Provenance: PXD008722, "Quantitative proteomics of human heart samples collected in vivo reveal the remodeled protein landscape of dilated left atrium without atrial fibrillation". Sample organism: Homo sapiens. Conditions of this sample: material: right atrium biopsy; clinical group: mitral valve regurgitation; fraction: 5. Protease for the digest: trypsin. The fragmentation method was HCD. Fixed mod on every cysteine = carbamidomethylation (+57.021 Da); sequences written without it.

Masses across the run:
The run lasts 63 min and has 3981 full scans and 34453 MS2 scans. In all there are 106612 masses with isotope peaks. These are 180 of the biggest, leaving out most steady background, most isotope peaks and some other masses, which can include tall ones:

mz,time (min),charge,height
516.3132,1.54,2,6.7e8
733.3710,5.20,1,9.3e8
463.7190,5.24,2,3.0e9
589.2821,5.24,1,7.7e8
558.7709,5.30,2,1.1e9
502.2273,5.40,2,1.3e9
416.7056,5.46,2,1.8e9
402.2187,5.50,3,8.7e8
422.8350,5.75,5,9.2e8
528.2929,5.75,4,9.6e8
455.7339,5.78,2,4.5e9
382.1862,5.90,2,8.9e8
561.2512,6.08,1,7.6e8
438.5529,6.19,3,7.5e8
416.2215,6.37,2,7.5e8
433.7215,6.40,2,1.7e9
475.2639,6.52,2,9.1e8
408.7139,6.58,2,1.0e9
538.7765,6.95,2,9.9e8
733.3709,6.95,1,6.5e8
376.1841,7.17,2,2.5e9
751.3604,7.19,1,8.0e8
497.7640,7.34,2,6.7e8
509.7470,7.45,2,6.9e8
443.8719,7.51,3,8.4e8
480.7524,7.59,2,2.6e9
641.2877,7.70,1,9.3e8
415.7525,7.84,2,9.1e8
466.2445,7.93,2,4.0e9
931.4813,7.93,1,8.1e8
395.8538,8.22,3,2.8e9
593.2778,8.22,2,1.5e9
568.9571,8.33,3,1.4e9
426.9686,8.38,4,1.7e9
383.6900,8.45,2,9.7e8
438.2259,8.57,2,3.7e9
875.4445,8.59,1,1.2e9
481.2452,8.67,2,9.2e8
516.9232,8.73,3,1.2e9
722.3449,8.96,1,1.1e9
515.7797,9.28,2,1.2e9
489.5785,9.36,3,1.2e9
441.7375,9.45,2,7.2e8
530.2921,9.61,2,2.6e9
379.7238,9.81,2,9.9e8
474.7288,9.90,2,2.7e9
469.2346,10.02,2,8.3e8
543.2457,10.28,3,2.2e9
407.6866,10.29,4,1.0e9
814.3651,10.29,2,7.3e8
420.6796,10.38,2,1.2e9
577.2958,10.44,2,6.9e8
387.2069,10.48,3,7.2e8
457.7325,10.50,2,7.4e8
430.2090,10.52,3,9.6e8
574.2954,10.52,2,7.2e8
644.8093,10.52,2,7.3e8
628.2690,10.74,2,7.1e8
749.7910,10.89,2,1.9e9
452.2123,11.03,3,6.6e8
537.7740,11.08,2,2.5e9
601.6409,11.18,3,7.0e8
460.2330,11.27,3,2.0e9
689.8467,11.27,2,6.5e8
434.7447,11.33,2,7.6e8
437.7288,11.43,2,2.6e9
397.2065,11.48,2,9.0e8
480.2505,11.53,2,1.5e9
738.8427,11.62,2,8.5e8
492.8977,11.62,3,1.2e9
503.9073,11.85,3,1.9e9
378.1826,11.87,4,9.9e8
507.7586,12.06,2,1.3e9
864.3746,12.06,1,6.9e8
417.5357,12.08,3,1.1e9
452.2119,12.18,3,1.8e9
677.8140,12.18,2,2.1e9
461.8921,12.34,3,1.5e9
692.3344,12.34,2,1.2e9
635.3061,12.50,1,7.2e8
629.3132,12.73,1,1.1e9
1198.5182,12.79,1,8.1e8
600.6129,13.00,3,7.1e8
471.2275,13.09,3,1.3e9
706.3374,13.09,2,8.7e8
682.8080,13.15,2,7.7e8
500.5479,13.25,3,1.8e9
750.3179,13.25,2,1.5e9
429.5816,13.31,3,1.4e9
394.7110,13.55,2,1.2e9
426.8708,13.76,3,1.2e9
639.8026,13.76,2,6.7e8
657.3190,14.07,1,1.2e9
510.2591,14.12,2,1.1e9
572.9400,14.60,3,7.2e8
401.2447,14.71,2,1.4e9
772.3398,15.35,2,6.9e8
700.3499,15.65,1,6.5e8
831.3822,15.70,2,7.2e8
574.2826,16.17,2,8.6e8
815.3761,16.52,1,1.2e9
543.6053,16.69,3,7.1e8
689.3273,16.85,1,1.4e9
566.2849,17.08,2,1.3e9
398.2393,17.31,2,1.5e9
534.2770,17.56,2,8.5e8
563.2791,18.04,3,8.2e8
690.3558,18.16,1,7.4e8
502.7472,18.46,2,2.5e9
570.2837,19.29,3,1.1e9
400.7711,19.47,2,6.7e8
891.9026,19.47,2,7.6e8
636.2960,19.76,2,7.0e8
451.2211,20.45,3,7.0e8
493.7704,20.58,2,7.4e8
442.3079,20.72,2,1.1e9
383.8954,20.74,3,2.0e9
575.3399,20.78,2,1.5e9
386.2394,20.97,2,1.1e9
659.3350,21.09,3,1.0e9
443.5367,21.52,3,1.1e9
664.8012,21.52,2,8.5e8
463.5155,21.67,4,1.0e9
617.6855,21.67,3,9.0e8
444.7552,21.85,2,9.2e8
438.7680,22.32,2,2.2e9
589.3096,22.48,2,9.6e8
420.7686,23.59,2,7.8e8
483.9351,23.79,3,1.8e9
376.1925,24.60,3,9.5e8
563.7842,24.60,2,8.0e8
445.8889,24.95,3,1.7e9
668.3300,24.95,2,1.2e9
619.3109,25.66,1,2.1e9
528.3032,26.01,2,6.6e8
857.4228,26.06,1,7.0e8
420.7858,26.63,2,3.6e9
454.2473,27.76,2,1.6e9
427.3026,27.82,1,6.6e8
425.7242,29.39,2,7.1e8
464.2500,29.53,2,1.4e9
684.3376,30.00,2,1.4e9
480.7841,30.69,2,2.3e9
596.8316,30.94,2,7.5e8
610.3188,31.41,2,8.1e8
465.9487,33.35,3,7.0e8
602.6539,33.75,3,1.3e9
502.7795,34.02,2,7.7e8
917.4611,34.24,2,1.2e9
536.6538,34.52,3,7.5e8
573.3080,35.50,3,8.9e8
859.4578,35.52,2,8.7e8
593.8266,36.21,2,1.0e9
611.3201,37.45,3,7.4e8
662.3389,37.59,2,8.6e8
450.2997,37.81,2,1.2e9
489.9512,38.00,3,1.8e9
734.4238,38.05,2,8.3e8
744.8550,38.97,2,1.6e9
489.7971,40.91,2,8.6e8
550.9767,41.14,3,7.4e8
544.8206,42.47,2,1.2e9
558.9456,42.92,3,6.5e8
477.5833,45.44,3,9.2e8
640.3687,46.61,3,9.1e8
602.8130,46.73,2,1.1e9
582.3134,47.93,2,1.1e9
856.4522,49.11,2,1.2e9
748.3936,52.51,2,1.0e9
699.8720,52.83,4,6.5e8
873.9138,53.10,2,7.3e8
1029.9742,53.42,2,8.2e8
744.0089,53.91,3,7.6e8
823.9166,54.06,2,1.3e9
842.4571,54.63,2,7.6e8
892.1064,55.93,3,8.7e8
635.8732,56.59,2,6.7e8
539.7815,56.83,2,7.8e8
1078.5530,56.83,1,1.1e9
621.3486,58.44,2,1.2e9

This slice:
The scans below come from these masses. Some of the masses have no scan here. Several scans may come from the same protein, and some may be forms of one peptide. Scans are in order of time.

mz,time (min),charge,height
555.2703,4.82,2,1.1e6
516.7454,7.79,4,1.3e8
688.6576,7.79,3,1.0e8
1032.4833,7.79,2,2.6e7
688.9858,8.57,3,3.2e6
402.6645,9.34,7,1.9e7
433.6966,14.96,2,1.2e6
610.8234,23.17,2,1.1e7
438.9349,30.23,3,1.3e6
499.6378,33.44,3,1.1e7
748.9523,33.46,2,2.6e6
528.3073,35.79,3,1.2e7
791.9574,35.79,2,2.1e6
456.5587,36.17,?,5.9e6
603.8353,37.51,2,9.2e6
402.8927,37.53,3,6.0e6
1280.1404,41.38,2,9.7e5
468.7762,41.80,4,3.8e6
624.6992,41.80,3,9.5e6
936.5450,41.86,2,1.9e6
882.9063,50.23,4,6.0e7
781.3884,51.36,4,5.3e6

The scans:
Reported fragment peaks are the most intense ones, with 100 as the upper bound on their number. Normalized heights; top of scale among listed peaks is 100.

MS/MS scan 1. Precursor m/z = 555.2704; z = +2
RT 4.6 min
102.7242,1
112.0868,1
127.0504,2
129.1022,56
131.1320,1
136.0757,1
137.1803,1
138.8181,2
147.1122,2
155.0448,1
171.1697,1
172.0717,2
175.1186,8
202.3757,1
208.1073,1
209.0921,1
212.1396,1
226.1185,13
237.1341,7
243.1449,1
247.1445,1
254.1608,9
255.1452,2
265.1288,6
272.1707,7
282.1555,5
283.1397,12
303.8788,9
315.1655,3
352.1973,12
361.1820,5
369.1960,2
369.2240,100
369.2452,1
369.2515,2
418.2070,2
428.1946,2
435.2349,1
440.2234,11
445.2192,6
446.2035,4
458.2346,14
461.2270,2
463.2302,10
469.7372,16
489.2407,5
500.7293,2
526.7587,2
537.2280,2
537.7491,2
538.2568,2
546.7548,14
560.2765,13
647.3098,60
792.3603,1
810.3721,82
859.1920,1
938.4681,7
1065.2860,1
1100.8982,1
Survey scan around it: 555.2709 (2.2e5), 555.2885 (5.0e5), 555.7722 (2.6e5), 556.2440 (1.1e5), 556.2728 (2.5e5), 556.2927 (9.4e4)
Labelled peaks:
| m/z | ion |
|---|---|
| 810.37 | y7 |
| 647.31 | y6 |
| 469.74 | y8^2 |
| 546.75 | precursor-NH3^2 |
| 560.28 | y5 |
| 283.14 | b3-NH3 |
| 463.23 | b4 |
| 175.12 | y1 |
| 938.47 | y8 |
| 272.17 | a3 |
| 445.22 | b4-H2O |
| 361.18 | y3 |
| 282.16 | b3-H2O |
| 489.24 | y4 |
| 446.20 | b4-NH3 |
| 172.07 | b2 |
| 461.23 | y8-NH3^2 |
| 526.76 | y9^2 |
| 155.04 | b2-NH3 |
| 435.23 | a4 |
| 243.14 | int(NK) |
| 136.08 | immonium Y |
| 792.36 | y7-H2O |
| 112.09 | immonium R-NH3 |
Assignment: GNKYSAQGER
Chance of being right: 99%
Alternative assignments: none in contention

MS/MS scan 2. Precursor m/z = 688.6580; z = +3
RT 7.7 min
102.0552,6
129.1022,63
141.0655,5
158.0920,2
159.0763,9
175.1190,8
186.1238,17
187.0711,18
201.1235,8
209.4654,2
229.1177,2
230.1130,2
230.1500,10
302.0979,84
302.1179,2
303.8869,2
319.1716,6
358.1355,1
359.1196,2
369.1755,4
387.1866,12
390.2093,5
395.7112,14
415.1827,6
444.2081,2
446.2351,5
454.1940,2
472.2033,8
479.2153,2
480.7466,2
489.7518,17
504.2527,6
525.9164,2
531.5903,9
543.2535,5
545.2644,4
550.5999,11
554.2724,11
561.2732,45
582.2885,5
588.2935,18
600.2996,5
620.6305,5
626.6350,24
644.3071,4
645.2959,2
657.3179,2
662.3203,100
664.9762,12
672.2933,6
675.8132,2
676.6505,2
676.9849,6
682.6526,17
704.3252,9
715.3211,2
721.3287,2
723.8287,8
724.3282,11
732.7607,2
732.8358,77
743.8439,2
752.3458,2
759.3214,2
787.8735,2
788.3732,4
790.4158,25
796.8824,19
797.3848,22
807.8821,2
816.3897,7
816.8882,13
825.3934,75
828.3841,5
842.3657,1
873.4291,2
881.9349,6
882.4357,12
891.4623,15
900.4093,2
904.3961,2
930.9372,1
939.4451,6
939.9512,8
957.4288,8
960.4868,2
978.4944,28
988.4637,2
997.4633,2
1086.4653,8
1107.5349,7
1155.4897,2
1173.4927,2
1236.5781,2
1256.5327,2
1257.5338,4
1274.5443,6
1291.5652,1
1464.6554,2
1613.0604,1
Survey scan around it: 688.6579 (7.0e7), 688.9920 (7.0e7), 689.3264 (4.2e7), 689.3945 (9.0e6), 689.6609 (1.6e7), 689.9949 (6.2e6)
Labelled peaks:
| m/z | ion |
|---|---|
| 662.32 | y7 |
| 302.10 | b3 |
| 732.84 | y15^2 |
| 825.39 | y17^2 |
| 561.27 | y6 |
| 978.49 | y10 |
| 790.42 | y8 |
| 626.64 | y19^3 |
| 797.38 | y16^2 isotope |
| 796.88 | y16^2 |
| 187.07 | b2 |
| 588.29 | y18^3 |
| 682.65 | precursor-H2O^3 |
| 186.12 | int(GK) |
| 489.75 | y10^2 |
| 891.46 | y9 |
| 395.71 | y8^2 |
| 816.89 | y17-NH3^2 |
| 664.98 | y20^3 |
| 387.19 | a4 |
| 882.44 | y18^2 isotope |
| 554.27 | y11^2 |
| 724.33 | y15-NH3^2 |
| 230.15 | int(TK) |
| 704.33 | y14^2 |
| 159.08 | a2 |
| 723.83 | y15-H2O^2 |
| 201.12 | int(DL-CO) |
| 1086.47 | b11 |
| 472.20 | b5 |
| 939.95 | y19^2 isotope |
| 175.12 | y1 |
| 957.43 | b10 |
| 816.39 | y17-H2O^2 |
| 1107.53 | y11 |
| 504.25 | y5 |
| 319.17 | y3 |
| 415.18 | b4 |
| 1274.54 | b13 |
| 939.45 | y19^2 |
| 881.93 | y18^2 |
| 102.06 | immonium E |
| 582.29 | b6-H2O |
| 446.24 | y9^2 |
| 600.30 | b6 |
| 390.21 | y4 |
| 828.38 | b9 |
| 644.31 | y7-H2O |
| 545.26 | y11-H2O^2 |
| 788.37 | y16-NH3^2 |
| 1236.58 | y12 |
| 1464.66 | y15 |
| 479.22 | b10^2 |
| 229.12 | int(DL) |
| 873.43 | y18-NH3^2 |
| 752.35 | b15^2 |
| 444.21 | a5 |
| 787.87 | y16-H2O^2 |
| 675.81 | y13^2 |
| 1155.49 | b12-H2O |
| 158.09 | y1-NH3 |
| 645.30 | y7-NH3 |
| 657.32 | b7 |
| 480.75 | y10-H2O^2 |
| 1173.49 | b12 |
| 454.19 | b5-H2O |
| 1256.53 | b13-H2O |
| 960.49 | y10-H2O |
| 930.94 | y19-NH3^2 |
| 358.14 | int(GGNE) |
Assignment: ADDLGKGGNEESTKTGNAGSR
Chance of being right: 99%
Alternative assignments: none in contention

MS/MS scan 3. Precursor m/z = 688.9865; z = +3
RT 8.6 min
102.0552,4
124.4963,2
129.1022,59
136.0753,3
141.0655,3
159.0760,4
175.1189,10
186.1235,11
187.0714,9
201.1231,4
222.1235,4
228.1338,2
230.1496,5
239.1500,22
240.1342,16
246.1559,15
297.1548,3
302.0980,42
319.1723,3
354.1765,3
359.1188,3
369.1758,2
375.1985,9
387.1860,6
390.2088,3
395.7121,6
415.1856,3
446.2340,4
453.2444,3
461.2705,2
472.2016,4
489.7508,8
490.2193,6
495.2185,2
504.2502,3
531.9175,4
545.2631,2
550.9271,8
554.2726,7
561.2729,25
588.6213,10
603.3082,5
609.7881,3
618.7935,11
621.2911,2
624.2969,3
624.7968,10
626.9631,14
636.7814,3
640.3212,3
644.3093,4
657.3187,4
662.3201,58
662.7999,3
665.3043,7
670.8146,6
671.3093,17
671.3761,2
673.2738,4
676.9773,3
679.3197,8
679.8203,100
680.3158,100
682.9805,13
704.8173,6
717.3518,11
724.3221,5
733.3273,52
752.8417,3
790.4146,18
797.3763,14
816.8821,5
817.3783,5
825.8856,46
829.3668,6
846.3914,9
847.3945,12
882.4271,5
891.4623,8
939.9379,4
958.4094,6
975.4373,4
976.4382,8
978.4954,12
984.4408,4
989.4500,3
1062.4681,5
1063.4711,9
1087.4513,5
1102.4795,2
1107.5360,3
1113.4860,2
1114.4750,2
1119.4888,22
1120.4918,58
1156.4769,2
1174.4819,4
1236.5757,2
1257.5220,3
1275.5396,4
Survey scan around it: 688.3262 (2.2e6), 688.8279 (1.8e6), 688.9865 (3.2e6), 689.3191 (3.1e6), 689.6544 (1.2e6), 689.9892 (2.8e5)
Compared with scan 2, this peptide measures about 0.99 Da heavier. The peaks in common include scan 2's y8^2, y9, y9^2, y10, y10^2, y11, y11^2 and y12. Moved by the same mass: that scan's b9 to 829.37, b10 to 958.41, b11 to 1087.45, b12 to 1174.48, b13 to 1275.54.
Labelled peaks:
| m/z | ion |
|---|---|
| 662.32 | y7 |
| 733.33 | y15^2 |
| 825.89 | y17^2 |
| 302.10 | b3 |
| 561.27 | y6 |
| 790.41 | y8 |
| 626.96 | y19^3 |
| 797.38 | y16^2 |
| 682.98 | precursor-H2O^3 |
| 978.50 | y10 |
| 618.79 | y12^2 |
| 186.12 | int(GK) |
| 175.12 | y1 |
| 588.62 | y18^3 |
| 187.07 | b2 |
| 891.46 | y9 |
| 489.75 | y10^2 |
| 665.30 | y20^3 |
| 554.27 | y11^2 |
| 958.41 | b10 |
| 704.82 | y14^2 |
| 829.37 | b9 |
| 387.19 | a4 |
| 395.71 | y8^2 |
| 882.43 | y18^2 |
| 817.38 | y17-NH3^2 |
| 1087.45 | b11 |
| 230.15 | int(TK) |
| 724.32 | y15-H2O^2 |
| 816.88 | y17-H2O^2 |
| 446.23 | y9^2 |
| 644.31 | y7-H2O |
| 102.06 | immonium E |
| 472.20 | b5 |
| 939.94 | y19^2 |
| 1275.54 | b13 |
| 1174.48 | b12 |
| 159.08 | a2 |
| 657.32 | b7 |
| 609.79 | y12-H2O^2 |
| 359.12 | int(GGN(+0.98)E) |
| 504.25 | y5 |
| 1257.52 | b13-H2O |
| 390.21 | y4 |
| 319.17 | y3 |
| 415.19 | b4 |
| 1107.54 | y11 |
| 752.84 | b15^2 |
| 545.26 | y11-H2O^2 |
| 1236.58 | y12 |
| 1156.48 | b12-H2O |
Assignment: ADDLGKGGN(+0.98)EESTKTGNAGSR
Chance of being right: 98%
Alternative assignments: none in contention

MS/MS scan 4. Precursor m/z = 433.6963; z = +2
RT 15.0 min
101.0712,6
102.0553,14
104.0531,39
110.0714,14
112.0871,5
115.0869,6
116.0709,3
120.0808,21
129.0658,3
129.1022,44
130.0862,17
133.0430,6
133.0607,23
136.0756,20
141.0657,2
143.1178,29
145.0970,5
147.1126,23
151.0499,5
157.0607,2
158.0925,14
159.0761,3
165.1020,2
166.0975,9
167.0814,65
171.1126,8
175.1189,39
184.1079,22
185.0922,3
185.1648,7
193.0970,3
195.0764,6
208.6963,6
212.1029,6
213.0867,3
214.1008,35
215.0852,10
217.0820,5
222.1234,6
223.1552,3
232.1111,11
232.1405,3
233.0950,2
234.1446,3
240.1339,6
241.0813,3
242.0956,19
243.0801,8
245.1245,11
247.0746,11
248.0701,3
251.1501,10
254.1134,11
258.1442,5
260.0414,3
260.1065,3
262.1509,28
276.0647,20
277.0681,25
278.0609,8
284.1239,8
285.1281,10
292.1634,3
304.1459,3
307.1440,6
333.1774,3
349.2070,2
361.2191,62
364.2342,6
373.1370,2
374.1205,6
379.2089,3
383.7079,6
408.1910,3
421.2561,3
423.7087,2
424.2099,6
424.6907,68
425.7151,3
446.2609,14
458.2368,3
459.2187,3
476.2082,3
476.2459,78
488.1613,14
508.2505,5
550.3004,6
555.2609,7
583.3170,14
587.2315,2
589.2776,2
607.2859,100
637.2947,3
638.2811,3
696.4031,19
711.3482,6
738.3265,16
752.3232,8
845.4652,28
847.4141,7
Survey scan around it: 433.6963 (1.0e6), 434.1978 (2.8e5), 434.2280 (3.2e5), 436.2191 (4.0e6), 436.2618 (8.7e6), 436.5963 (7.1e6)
Labelled peaks:
| m/z | ion |
|---|---|
| 607.29 | y5 |
| 476.25 | y4 |
| 424.69 | precursor-H2O^2 |
| 361.22 | y3 |
| 175.12 | y1 |
| 104.05 | immonium M |
| 262.15 | y2 |
| 242.10 | b2-H2O |
| 738.33 | y6 |
| 158.09 | y1-NH3 |
| 488.16 | b4-H2O |
| 232.11 | a2 |
| 247.07 | int(MD) |
| 245.12 | y2-NH3 |
| 243.08 | b2-NH3 |
| 101.07 | a1 |
| 374.12 | b3-NH3 |
| 112.09 | immonium R-NH3 |
| 458.24 | y4-H2O |
| 260.11 | b2 |
| 304.15 | y5^2 |
| 459.22 | y4-NH3 |
| 373.14 | b3-H2O |
| 587.23 | b5-H2O |
| 589.28 | y5-H2O |
Assignment: QMMDVSR
Chance of being right: 99%
Alternative assignments: none in contention
Apparently also in the isolation window: AVLHIGEK [z=2] - y1 147.11, b2 171.11, y3 333.18, b4 421.26, y4 446.26, y5 583.32, y6 696.40

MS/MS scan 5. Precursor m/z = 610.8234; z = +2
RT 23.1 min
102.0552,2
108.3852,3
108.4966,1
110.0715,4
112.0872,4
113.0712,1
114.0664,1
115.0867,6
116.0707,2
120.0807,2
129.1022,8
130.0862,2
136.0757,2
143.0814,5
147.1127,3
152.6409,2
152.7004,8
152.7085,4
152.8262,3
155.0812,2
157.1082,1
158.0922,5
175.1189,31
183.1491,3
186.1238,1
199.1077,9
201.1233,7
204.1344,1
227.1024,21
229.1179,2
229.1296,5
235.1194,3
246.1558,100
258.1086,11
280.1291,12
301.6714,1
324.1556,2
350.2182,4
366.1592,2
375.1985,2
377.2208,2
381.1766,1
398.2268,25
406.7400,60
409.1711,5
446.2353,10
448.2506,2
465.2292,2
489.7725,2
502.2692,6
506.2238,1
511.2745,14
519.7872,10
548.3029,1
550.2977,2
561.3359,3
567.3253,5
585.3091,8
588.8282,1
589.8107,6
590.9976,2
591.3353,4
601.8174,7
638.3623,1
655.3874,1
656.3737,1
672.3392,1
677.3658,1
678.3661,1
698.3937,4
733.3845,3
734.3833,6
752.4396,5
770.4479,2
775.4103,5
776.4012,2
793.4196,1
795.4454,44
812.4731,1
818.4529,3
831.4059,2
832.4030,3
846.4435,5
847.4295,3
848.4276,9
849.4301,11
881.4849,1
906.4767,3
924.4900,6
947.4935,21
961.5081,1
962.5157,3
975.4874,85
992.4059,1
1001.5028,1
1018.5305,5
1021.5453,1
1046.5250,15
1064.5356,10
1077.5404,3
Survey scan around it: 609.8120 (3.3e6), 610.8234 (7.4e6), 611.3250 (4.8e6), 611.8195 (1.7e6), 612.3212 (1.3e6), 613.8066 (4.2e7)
Labelled peaks:
| m/z | ion |
|---|---|
| 246.16 | y2 |
| 975.49 | b9 |
| 406.74 | y7^2 |
| 795.45 | y7-NH3 |
| 175.12 | y1 |
| 398.23 | y7-NH3^2 |
| 947.49 | a9 |
| 227.10 | int(PE) |
| 1046.53 | b10 |
| 511.27 | y9-NH3^2 |
| 280.13 | b3 |
| 446.24 | y4 |
| 519.79 | y9^2 |
| 199.11 | int(PE-CO) |
| 585.31 | y5-NH3 |
| 601.82 | precursor-H2O^2 |
| 924.49 | y8-NH3 |
| 775.41 | b7 |
| 409.17 | b4 |
| 567.33 | int(PLRAE) |
| 229.13 | y2-NH3 |
| 846.44 | b8 |
| 1018.53 | a10 |
| 158.09 | y1-NH3 |
| 112.09 | immonium R-NH3 |
| 698.39 | y6-NH3 |
| 818.45 | a8 |
| 324.16 | int(PEP) |
| 102.06 | immonium E |
| 375.20 | y3 |
| 155.08 | a2 |
| 301.67 | y5^2 |
| 157.11 | y1-H2O |
| 812.47 | y7 |
| 1021.55 | y9-NH3 |
| 638.36 | int(PLRAEA) |
| 381.18 | a4 |
| 506.22 | b5 |
Assignment: (-17.03)-QAPEPLRAEAR
Chance of being right: 99%
Alternative assignments: none in contention

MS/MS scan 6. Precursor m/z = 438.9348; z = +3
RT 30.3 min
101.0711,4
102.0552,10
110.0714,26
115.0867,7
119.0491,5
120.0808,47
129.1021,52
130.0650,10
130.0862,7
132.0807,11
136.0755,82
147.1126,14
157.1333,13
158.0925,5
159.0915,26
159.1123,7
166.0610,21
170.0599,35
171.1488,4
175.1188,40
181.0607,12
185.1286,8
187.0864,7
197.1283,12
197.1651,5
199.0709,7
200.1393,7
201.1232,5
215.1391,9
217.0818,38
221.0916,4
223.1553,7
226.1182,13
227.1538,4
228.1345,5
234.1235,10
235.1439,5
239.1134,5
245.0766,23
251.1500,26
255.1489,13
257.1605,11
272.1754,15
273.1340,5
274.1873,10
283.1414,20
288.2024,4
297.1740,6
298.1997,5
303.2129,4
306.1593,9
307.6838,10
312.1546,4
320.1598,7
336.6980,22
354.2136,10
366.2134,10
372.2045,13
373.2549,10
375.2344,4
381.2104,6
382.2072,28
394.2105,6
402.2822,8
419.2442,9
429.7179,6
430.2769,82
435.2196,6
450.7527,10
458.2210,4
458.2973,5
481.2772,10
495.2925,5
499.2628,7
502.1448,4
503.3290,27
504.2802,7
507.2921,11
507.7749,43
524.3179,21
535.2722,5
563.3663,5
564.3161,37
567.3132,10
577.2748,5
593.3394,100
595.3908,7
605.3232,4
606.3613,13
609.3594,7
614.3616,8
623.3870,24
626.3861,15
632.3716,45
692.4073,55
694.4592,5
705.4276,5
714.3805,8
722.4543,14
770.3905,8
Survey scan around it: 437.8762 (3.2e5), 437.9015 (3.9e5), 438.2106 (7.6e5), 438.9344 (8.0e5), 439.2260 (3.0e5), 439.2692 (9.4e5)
Labelled peaks:
| m/z | ion |
|---|---|
| 593.34 | y5 |
| 430.28 | y4 |
| 136.08 | immonium Y |
| 692.41 | y6 |
| 175.12 | y1 |
| 382.21 | int(PQGV) |
| 623.39 | b6 |
| 524.32 | b5 |
| 283.14 | int(PQG) |
| 722.45 | b7 |
| 606.36 | b6-NH3 |
| 257.16 | y2-NH3 |
| 507.29 | b5-NH3 |
| 373.25 | y3 |
| 481.28 | int(PQGVV) |
| 274.19 | y2 |
| 595.39 | a6 |
| 320.16 | int(VYG) |
| 297.17 | y5^2 |
| 158.09 | y1-NH3 |
| 705.43 | b7-NH3 |
| 694.46 | a7 |
| 101.07 | immonium Q |
Assignment: KLPQGVVYGVVR
Chance of being right: 99%
Alternative assignments: none in contention

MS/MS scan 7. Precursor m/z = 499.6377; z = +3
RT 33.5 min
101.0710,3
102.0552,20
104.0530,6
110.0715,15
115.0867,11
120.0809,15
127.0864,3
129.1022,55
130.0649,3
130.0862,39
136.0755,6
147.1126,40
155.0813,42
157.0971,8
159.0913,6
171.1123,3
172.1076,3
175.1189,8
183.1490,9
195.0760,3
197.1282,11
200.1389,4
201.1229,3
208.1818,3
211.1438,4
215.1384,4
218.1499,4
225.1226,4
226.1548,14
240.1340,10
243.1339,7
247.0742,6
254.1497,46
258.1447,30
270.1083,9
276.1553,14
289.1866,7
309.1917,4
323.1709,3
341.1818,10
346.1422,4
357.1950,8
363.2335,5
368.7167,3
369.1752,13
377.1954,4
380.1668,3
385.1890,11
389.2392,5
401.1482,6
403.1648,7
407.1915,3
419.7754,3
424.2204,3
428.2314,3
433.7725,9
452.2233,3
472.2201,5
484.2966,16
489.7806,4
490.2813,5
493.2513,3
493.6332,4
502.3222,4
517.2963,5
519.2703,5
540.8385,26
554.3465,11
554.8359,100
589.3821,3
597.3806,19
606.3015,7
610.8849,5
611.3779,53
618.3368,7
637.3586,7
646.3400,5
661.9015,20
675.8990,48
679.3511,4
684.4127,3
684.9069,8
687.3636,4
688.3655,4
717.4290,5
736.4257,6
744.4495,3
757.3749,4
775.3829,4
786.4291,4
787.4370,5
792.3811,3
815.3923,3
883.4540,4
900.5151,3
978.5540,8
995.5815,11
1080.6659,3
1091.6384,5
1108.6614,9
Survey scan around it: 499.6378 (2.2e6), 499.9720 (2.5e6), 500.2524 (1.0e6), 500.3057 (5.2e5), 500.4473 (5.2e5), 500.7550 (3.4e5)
Labelled peaks:
| m/z | ion |
|---|---|
| 554.84 | b9^2 |
| 129.10 | y1-H2O |
| 611.38 | b10^2 |
| 675.90 | b11^2 |
| 147.11 | y1 |
| 130.09 | y1-NH3 |
| 258.14 | y2-H2O |
| 102.06 | immonium E |
| 276.16 | y2 |
| 995.58 | b8 |
| 433.77 | b7^2 |
| 1108.66 | b9 |
| 978.55 | b8-NH3 |
| 637.36 | b5-NH3 |
| 736.43 | b6-NH3 |
| 104.05 | immonium M |
| 389.24 | y3 |
| 1091.64 | b9-NH3 |
| 490.28 | b8-NH3^2 isotope |
| 489.78 | b8-NH3^2 |
| 493.63 | precursor-H2O^3 |
| 502.32 | y4 |
| 127.09 | b2-NH3^2 |
| 744.45 | y6 |
| 368.72 | b6-NH3^2 |
| 1080.67 | a9 |
Assignment: LRRPMVIEIIEK
Chance of being right: 99%
Alternative assignments: none in contention

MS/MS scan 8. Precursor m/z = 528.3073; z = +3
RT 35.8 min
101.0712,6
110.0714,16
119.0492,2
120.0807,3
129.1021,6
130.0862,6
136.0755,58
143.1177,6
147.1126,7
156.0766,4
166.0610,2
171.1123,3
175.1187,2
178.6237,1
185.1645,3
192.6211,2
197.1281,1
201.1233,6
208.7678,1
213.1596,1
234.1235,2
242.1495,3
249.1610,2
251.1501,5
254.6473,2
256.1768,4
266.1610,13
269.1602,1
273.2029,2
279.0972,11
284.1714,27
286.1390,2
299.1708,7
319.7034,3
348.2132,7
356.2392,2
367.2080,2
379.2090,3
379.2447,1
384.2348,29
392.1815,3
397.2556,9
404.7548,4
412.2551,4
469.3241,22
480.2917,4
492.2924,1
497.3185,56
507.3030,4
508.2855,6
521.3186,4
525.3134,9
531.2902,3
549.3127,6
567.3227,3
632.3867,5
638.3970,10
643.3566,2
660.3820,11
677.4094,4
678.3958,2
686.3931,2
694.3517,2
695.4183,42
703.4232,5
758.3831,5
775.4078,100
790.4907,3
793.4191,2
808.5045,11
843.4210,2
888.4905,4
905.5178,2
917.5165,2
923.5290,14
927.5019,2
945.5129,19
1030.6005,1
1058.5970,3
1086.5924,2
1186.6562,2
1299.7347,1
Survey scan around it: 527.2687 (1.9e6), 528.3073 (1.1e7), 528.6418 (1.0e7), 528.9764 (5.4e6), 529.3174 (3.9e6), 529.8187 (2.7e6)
Labelled peaks:
| m/z | ion |
|---|---|
| 775.41 | b6 |
| 136.08 | immonium Y |
| 497.32 | b4 |
| 695.42 | y6 |
| 384.23 | b3 |
| 284.17 | y2 |
| 469.32 | a4 |
| 945.51 | b8 |
| 110.07 | immonium H |
| 923.53 | y8 |
| 266.16 | y2-H2O |
| 660.38 | b5 |
| 279.10 | int(YD) |
| 808.50 | y7 |
| 638.40 | y5 |
| 525.31 | y4 |
| 397.26 | y3 |
| 147.11 | y1 |
| 348.21 | y6^2 |
| 299.17 | int(GLQ) |
| 129.10 | y1-H2O |
| 101.07 | immonium Q |
| 508.29 | y4-NH3 |
| 143.12 | int(LG-CO) |
| 130.09 | y1-NH3 |
| 758.38 | b6-NH3 |
| 251.15 | int(IH) |
| 632.39 | a5 |
| 404.75 | y7^2 |
| 507.30 | y4-H2O |
| 888.49 | b7 |
| 256.18 | b2 |
| 480.29 | b4-NH3 |
| 412.26 | int(LGLQ) |
| 120.08 | b2-NH3^2 |
| 392.18 | int(LYD) |
| 1058.60 | b9 |
| 171.11 | int(LG) |
| 242.15 | int(QL) |
| 319.70 | y5^2 |
| 379.21 | int(QIH) |
| 927.50 | b8-H2O |
| 1186.66 | b10 |
| 1086.59 | y9 |
| 905.52 | y8-H2O |
| 249.16 | b4^2 |
| 678.40 | y6-NH3 |
| 367.21 | b3-NH3 |
| 286.14 | int(DLG) |
| 643.36 | b5-NH3 |
| 356.24 | a3 |
| 917.52 | a8 |
| 254.65 | y4-NH3^2 |
| 192.62 | b3^2 |
| 1299.73 | b11 |
| 492.29 | int(LQIH) |
| 379.24 | y3-H2O |
| 1030.60 | a9 |
Assignment: RVQLYDLGLQIHK
Chance of being right: 99%
Alternative assignments: none in contention

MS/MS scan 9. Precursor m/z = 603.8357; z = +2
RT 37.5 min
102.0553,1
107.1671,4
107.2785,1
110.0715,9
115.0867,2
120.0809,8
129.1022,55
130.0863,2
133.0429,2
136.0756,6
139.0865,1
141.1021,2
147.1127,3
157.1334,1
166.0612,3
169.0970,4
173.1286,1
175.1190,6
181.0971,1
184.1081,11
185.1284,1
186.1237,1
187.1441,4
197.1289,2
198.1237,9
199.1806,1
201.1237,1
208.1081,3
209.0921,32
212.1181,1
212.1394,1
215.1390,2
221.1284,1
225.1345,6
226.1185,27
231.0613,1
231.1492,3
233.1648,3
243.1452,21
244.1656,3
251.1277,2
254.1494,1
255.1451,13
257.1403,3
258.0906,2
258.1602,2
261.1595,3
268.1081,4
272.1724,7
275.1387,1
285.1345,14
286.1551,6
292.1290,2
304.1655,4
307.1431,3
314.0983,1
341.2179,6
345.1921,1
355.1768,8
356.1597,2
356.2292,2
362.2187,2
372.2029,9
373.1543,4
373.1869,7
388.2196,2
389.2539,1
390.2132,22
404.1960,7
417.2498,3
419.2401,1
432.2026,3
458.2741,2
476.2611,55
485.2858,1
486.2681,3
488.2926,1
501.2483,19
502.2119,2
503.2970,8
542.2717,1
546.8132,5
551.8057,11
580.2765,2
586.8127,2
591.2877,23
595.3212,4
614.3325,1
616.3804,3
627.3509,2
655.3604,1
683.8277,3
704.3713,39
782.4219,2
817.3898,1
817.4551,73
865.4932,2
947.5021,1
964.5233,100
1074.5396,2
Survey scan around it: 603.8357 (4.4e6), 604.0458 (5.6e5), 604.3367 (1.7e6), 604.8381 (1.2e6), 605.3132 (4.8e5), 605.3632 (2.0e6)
Labelled peaks:
| m/z | ion |
|---|---|
| 964.52 | y8 |
| 817.46 | y7 |
| 476.26 | y4 |
| 704.37 | y6 |
| 226.12 | b2-NH3 |
| 591.29 | y5 |
| 390.21 | b3 |
| 243.15 | b2 |
| 255.15 | y2-NH3 |
| 372.20 | b3-H2O |
| 120.08 | immonium F |
| 503.30 | b4 |
| 373.19 | b3-NH3 |
| 272.17 | y2 |
| 175.12 | y1 |
| 225.13 | b2-H2O |
| 546.81 | y9^2 |
| 595.32 | precursor-NH3^2 |
| 261.16 | int(FL) |
| 616.38 | b5 |
| 486.27 | b4-NH3 |
| 233.16 | int(FL-CO) |
| 362.22 | a3 |
| 389.25 | int(KFL) |
| 419.24 | y3 |
| 485.29 | b4-H2O |
| 947.50 | y8-NH3 |
Assignment: NKFLIDGFPR
Chance of being right: 99%
Alternative assignments: none in contention

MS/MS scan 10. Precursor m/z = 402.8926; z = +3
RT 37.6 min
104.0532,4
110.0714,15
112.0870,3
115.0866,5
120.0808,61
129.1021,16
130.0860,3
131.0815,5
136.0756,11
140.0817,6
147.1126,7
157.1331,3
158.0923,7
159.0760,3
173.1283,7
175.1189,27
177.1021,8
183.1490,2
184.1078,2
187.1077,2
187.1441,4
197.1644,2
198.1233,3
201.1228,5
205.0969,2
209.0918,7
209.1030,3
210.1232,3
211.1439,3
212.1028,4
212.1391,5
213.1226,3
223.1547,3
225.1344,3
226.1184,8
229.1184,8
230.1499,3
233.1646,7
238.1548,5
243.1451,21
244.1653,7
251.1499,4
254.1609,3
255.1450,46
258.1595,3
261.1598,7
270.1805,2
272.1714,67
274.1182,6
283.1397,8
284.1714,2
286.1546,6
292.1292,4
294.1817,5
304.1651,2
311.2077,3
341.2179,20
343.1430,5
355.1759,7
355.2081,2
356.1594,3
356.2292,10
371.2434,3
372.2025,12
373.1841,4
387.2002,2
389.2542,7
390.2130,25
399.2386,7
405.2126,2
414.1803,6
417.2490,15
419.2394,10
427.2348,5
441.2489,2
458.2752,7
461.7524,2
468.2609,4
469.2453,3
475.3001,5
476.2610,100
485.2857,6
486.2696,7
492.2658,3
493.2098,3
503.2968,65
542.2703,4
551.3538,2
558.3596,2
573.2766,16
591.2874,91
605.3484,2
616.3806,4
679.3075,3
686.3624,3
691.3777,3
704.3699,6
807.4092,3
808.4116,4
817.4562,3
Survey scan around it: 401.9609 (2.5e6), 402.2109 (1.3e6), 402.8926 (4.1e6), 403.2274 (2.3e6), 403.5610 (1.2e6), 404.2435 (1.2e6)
The same neutral mass as scan 9, in a different charge state and at about the same time. Recurring here: that scan's b5, y1, y2, y3, y4, y5, y6 and y7.
Labelled peaks:
| m/z | ion |
|---|---|
| 476.26 | y4 |
| 591.29 | y5 |
| 272.17 | y2 |
| 503.30 | b4 |
| 120.08 | immonium F |
| 255.15 | y2-NH3 |
| 175.12 | y1 |
| 390.21 | b3 |
| 243.15 | b2 |
| 573.28 | y5-H2O |
| 372.20 | b3-H2O |
| 419.24 | y3 |
| 226.12 | b2-NH3 |
| 229.12 | int(ID) |
| 177.10 | int(GF-CO) |
| 486.27 | b4-NH3 |
| 261.16 | int(FL) |
| 233.16 | int(FL-CO) |
| 158.09 | y1-NH3 |
| 389.25 | int(KFL) |
| 704.37 | y6 |
| 485.29 | b4-H2O |
| 475.30 | a4 |
| 201.12 | int(ID-CO) |
| 373.18 | b3-NH3 |
| 616.38 | b5 |
| 225.13 | b2-H2O |
| 686.36 | y6-H2O |
| 254.16 | y2-H2O |
| 817.46 | y7 |
| 112.09 | immonium R-NH3 |
| 210.12 | y3^2 |
| 205.10 | int(GF) |
Assignment: NKFLIDGFPR
Chance of being right: 99%
Alternative assignments: none in contention

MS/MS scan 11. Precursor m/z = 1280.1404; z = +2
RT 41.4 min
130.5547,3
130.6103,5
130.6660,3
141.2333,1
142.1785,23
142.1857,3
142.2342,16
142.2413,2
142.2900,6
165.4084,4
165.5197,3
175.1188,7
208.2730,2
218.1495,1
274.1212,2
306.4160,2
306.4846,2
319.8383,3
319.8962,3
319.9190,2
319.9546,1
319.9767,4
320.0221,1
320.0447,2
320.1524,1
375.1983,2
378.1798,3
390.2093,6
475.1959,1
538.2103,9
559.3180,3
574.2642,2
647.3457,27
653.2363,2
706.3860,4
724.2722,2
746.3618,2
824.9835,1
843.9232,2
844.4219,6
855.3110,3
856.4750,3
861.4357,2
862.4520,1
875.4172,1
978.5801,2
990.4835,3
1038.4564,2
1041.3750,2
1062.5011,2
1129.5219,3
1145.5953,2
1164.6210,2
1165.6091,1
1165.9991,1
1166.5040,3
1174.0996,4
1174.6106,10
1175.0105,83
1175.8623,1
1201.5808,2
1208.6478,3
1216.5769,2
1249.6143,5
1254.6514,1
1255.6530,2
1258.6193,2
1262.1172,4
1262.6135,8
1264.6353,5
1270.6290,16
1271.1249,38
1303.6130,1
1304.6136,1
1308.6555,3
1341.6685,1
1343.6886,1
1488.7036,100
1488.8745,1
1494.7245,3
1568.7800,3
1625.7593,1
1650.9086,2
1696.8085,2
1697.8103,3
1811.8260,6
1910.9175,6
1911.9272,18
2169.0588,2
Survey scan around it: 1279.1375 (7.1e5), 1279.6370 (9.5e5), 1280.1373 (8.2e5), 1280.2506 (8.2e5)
Labelled peaks:
| m/z | ion |
|---|---|
| 1271.12 | precursor-NH3^2 isotope |
| 647.35 | y5 |
| 1911.93 | y16-NH3 |
| 1270.63 | precursor-NH3^2 |
| 175.12 | y1 |
| 1910.92 | b17 |
| 844.42 | y7-NH3 |
| 390.21 | y3 |
| 1697.81 | b15 isotope |
| 990.48 | y8 |
| 1696.81 | b15 |
| 1255.65 | b11 isotope |
| 861.44 | y7 |
| 1216.58 | y10 |
| 843.92 | y14^2 |
| 1304.61 | y11 isotope |
| 1254.65 | b11 |
| 1303.61 | y11 |
Assignment: SLGAWNLENLRSPEEVDKESQR via the M+2 peak
Chance of being right: 90%
Alternative assignments: none in contention

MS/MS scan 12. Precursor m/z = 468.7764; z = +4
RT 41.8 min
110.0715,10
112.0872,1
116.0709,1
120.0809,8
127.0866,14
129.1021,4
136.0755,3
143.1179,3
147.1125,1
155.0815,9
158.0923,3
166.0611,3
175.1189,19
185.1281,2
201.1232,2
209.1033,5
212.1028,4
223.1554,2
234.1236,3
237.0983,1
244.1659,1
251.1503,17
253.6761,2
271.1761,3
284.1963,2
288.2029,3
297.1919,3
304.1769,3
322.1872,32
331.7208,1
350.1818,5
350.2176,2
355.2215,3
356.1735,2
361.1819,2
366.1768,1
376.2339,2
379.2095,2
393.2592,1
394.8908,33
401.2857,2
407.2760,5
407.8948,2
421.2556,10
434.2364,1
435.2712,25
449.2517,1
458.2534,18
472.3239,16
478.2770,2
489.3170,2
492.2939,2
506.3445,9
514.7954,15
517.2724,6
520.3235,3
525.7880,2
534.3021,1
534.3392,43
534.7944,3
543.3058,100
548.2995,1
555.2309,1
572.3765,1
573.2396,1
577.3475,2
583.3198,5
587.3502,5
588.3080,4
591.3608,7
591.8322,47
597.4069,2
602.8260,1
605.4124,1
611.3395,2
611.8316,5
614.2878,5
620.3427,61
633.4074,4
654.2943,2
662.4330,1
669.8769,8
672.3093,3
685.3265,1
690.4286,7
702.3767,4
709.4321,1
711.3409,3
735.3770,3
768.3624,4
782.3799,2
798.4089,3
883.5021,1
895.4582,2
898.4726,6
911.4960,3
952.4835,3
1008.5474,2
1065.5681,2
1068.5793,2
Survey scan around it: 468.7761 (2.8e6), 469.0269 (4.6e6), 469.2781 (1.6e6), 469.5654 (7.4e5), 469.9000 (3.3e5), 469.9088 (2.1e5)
Labelled peaks:
| m/z | ion |
|---|---|
| 543.31 | y10^2 |
| 620.34 | y12^2 |
| 591.83 | y11^2 |
| 534.34 | b5 |
| 394.89 | y11^3 |
| 322.19 | b3 |
| 435.27 | b4 |
| 175.12 | y1 |
| 458.25 | y8^2 |
| 251.15 | b2 |
| 472.32 | y4 |
| 514.80 | y9^2 |
| 127.09 | int(GP-CO) |
| 421.26 | int(HALV) |
| 110.07 | immonium H |
| 155.08 | int(GP) |
| 506.34 | a5 |
| 669.88 | y13^2 |
| 690.43 | b7 |
| 898.47 | y8-NH3 |
| 209.10 | int(HA) |
| 611.83 | y12-NH3^2 |
| 587.35 | y5 |
| 407.28 | a4 |
| 583.32 | y11-NH3^2 |
| 212.10 | int(GPG) |
| 633.41 | b6 |
| 702.38 | y6 |
| 288.20 | y2 |
| 271.18 | y2-NH3 |
| 534.79 | y10-NH3^2 |
| 158.09 | y1-NH3 |
| 304.18 | b3-H2O |
| 223.16 | a2 |
| 1068.58 | y10-NH3 |
| 284.20 | int(ALV) |
| 611.34 | y12-H2O^2 |
| 577.35 | b12-NH3^2 |
| 401.29 | y3 |
| 185.13 | int(AL) |
| 534.30 | y10-H2O^2 |
| 449.25 | y8-H2O^2 |
| 112.09 | immonium R-NH3 |
| 605.41 | a6 |
| 662.43 | a7 |
Assignment: LHALVVGPGLGRDDALLR
Chance of being right: 99%
Alternative assignments: none in contention

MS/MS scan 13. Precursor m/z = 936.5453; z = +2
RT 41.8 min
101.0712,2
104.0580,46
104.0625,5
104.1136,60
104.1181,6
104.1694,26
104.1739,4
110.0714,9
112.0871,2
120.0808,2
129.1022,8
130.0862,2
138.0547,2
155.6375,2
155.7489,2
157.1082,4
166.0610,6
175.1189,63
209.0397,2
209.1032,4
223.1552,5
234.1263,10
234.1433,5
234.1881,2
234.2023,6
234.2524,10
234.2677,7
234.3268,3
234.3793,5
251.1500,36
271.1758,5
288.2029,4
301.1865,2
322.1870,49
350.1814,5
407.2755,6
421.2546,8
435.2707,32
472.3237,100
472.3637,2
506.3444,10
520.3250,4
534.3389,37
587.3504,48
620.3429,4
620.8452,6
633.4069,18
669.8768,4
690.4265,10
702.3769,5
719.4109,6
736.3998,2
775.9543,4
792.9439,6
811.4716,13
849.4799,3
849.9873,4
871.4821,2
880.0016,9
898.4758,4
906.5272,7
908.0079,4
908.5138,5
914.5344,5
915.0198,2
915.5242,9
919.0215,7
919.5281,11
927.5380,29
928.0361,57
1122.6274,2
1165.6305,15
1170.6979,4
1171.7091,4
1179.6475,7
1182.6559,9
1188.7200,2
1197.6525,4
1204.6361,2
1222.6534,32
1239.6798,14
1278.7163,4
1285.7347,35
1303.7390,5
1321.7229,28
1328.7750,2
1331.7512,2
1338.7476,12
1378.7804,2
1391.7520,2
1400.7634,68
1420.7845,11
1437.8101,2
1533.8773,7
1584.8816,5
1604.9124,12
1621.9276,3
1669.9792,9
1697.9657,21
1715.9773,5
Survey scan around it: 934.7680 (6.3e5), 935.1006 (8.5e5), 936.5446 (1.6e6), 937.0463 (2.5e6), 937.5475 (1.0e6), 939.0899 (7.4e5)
Same neutral mass as scan 12, at another charge and at about the same time. The peaks in common include that scan's b7, y1, y2, y4, y5, y6, y12^2 and y13^2.
Labelled peaks:
| m/z | ion |
|---|---|
| 472.32 | y4 |
| 1400.76 | b14 |
| 175.12 | y1 |
| 928.04 | precursor-NH3^2 |
| 322.19 | b3 |
| 587.35 | y5 |
| 534.34 | b5 |
| 251.15 | b2 |
| 1285.73 | b13 |
| 1222.65 | y12-NH3 |
| 435.27 | b4 |
| 927.54 | precursor-H2O^2 |
| 1321.72 | y13-NH3 |
| 1697.97 | b17 |
| 633.41 | b6 |
| 1165.63 | y11-NH3 |
| 1239.68 | y12 |
| 811.47 | y16^2 |
| 1338.75 | y13 |
| 1604.91 | y16-NH3 |
| 1420.78 | y14-NH3 |
| 506.34 | a5 |
| 690.43 | b7 |
| 110.07 | immonium H |
| 1669.98 | a17 |
| 1182.66 | y11 |
| 880.00 | y17^2 |
| 421.25 | int(HALV) |
| 1533.88 | y15-NH3 |
| 792.94 | b16^2 |
| 719.41 | y14^2 |
| 407.28 | a4 |
| 620.85 | y12^2 isotope |
| 1584.88 | b16 |
| 223.16 | a2 |
| 702.38 | y6 |
| 271.18 | y2-NH3 |
| 209.10 | int(HA) |
| 775.95 | y15^2 |
| 288.20 | y2 |
| 620.34 | y12^2 |
| 157.11 | y1-H2O |
| 849.99 | b17^2 isotope |
| 669.88 | y13^2 |
| 1171.71 | b12 isotope |
| 1170.70 | b12 |
| 898.48 | y8-NH3 |
| 1621.93 | y16 |
| 849.48 | b17^2 |
| 112.09 | immonium R-NH3 |
| 871.48 | y17-NH3^2 |
| 1437.81 | y14 |
| 736.40 | b15^2 |
Assignment: LHALVVGPGLGRDDALLR
Chance of being right: 99%
Alternative assignments: none in contention

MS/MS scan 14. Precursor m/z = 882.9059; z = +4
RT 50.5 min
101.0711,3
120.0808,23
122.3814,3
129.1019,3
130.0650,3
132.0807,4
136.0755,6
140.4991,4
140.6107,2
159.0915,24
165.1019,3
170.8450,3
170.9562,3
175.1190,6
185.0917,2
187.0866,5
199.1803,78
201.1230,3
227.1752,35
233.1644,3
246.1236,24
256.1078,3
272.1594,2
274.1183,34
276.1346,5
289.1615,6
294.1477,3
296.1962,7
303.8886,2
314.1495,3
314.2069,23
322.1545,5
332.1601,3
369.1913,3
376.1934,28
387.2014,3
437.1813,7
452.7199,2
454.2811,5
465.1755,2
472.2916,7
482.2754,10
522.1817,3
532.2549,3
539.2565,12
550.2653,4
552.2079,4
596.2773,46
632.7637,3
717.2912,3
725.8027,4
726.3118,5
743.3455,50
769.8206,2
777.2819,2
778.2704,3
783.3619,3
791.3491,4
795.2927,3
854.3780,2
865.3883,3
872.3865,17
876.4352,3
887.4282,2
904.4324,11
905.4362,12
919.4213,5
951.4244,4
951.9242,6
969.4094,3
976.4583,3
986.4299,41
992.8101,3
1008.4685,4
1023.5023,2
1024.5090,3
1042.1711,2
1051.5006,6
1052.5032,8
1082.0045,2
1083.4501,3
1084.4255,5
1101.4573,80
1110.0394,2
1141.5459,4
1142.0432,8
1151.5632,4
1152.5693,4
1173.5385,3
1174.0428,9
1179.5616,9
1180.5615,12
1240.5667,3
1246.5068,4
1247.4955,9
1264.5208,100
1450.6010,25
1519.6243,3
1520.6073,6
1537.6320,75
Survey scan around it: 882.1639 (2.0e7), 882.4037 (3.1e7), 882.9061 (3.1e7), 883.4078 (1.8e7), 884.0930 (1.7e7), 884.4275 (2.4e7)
Labelled peaks: nothing assigned
Assignment: not identified

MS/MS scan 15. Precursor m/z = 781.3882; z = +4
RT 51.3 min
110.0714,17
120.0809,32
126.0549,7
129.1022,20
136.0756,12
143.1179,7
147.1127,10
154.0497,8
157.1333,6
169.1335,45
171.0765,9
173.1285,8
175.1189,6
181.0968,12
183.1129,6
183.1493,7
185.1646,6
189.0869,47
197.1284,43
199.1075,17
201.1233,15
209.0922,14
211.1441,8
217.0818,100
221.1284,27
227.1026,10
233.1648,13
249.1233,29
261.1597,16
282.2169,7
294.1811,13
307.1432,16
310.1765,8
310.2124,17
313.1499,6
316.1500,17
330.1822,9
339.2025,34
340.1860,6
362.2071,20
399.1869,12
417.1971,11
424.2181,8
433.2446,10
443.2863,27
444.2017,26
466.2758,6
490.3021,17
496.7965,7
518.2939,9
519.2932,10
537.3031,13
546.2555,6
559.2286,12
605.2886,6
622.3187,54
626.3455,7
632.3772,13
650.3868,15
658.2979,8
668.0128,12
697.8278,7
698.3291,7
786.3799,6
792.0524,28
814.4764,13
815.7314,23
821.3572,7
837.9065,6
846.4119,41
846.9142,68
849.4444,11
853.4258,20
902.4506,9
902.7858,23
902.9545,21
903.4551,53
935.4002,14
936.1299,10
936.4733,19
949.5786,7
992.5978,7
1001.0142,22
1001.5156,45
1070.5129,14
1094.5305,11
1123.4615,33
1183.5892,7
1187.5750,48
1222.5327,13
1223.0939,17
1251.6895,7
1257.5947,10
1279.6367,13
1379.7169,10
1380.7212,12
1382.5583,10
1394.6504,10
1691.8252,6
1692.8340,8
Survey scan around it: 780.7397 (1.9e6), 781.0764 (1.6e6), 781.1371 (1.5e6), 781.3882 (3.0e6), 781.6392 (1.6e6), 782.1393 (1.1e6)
Labelled peaks:
| m/z | ion |
|---|---|
| 217.08 | b2 |
| 1187.58 | y20^2 |
| 189.09 | a2 |
| 1123.46 | y9 |
| 120.08 | immonium F |
| 792.05 | y20^3 |
| 444.20 | y3 |
| 902.79 | y23^3 isotope |
| 815.73 | y21^3 |
| 853.43 | y22^3 |
| 362.21 | int(TFL) |
| 129.10 | y1-H2O |
| 110.07 | immonium H |
| 1223.09 | y21^2 |
| 316.15 | b3 |
| 307.14 | y2 |
| 935.40 | y7 |
| 1222.53 | y10 |
| 1279.64 | y22^2 |
| 136.08 | immonium Y |
| 559.23 | y4 |
| 399.19 | b4-H2O |
| 417.20 | b4 |
| 147.11 | y1 |
| 433.24 | int(TFLA) |
| 1382.56 | y11 |
| 936.13 | y24^3 |
| 902.45 | y23^3 |
| 658.30 | y5 |
| 821.36 | y6 |
| 546.26 | b5-H2O |
Assignment: SEVTFLAPVTRPDKVVCVGMNYVDHCK via the M+1 peak
Chance of being right: 99%
Alternative assignments: none in contention

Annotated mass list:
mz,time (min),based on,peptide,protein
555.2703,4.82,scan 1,GNKYSAQGER,EEF1E1
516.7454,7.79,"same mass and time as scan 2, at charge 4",ADDLGKGGNEESTKTGNAGSR,SOD1
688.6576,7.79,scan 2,ADDLGKGGNEESTKTGNAGSR,SOD1
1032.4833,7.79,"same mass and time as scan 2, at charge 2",ADDLGKGGNEESTKTGNAGSR,SOD1
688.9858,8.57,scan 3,ADDLGKGGN(+0.98)EESTKTGNAGSR,SOD1
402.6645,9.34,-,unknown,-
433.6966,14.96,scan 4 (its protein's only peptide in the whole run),QMMDVSR,MIA3 (rests on one peptide)
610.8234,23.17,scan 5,(-17.03)-QAPEPLRAEAR,NES
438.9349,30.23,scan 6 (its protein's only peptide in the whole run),KLPQGVVYGVVR,MYZAP (rests on one peptide)
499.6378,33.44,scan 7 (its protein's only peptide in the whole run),LRRPMVIEIIEK,TMEM126B (rests on one peptide)
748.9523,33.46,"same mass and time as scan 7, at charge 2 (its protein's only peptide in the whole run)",LRRPMVIEIIEK,TMEM126B (rests on one peptide)
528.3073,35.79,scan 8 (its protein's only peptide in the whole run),RVQLYDLGLQIHK,LBP (rests on one peptide)
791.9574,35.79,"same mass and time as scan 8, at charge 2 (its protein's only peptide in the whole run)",RVQLYDLGLQIHK,LBP (rests on one peptide)
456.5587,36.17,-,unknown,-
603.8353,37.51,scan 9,NKFLIDGFPR,CMPK1
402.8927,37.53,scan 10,NKFLIDGFPR,CMPK1
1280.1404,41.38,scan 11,SLGAWNLENLRSPEEVDKESQR via the M+2 peak,NES
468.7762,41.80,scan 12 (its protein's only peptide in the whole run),LHALVVGPGLGRDDALLR,NAXD (rests on one peptide)
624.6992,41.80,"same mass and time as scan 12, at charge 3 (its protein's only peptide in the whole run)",LHALVVGPGLGRDDALLR,NAXD (rests on one peptide)
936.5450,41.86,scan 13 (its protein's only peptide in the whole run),LHALVVGPGLGRDDALLR,NAXD (rests on one peptide)
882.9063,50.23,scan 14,unknown,-
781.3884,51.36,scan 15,SEVTFLAPVTRPDKVVCVGMNYVDHCK via the M+1 peak,FAHD2A

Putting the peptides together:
- Scans 5 and 11: 2 peptides of Nestin (NES, P48681). These scans cover residues 423-433 and 894-915 of its 1621 residues.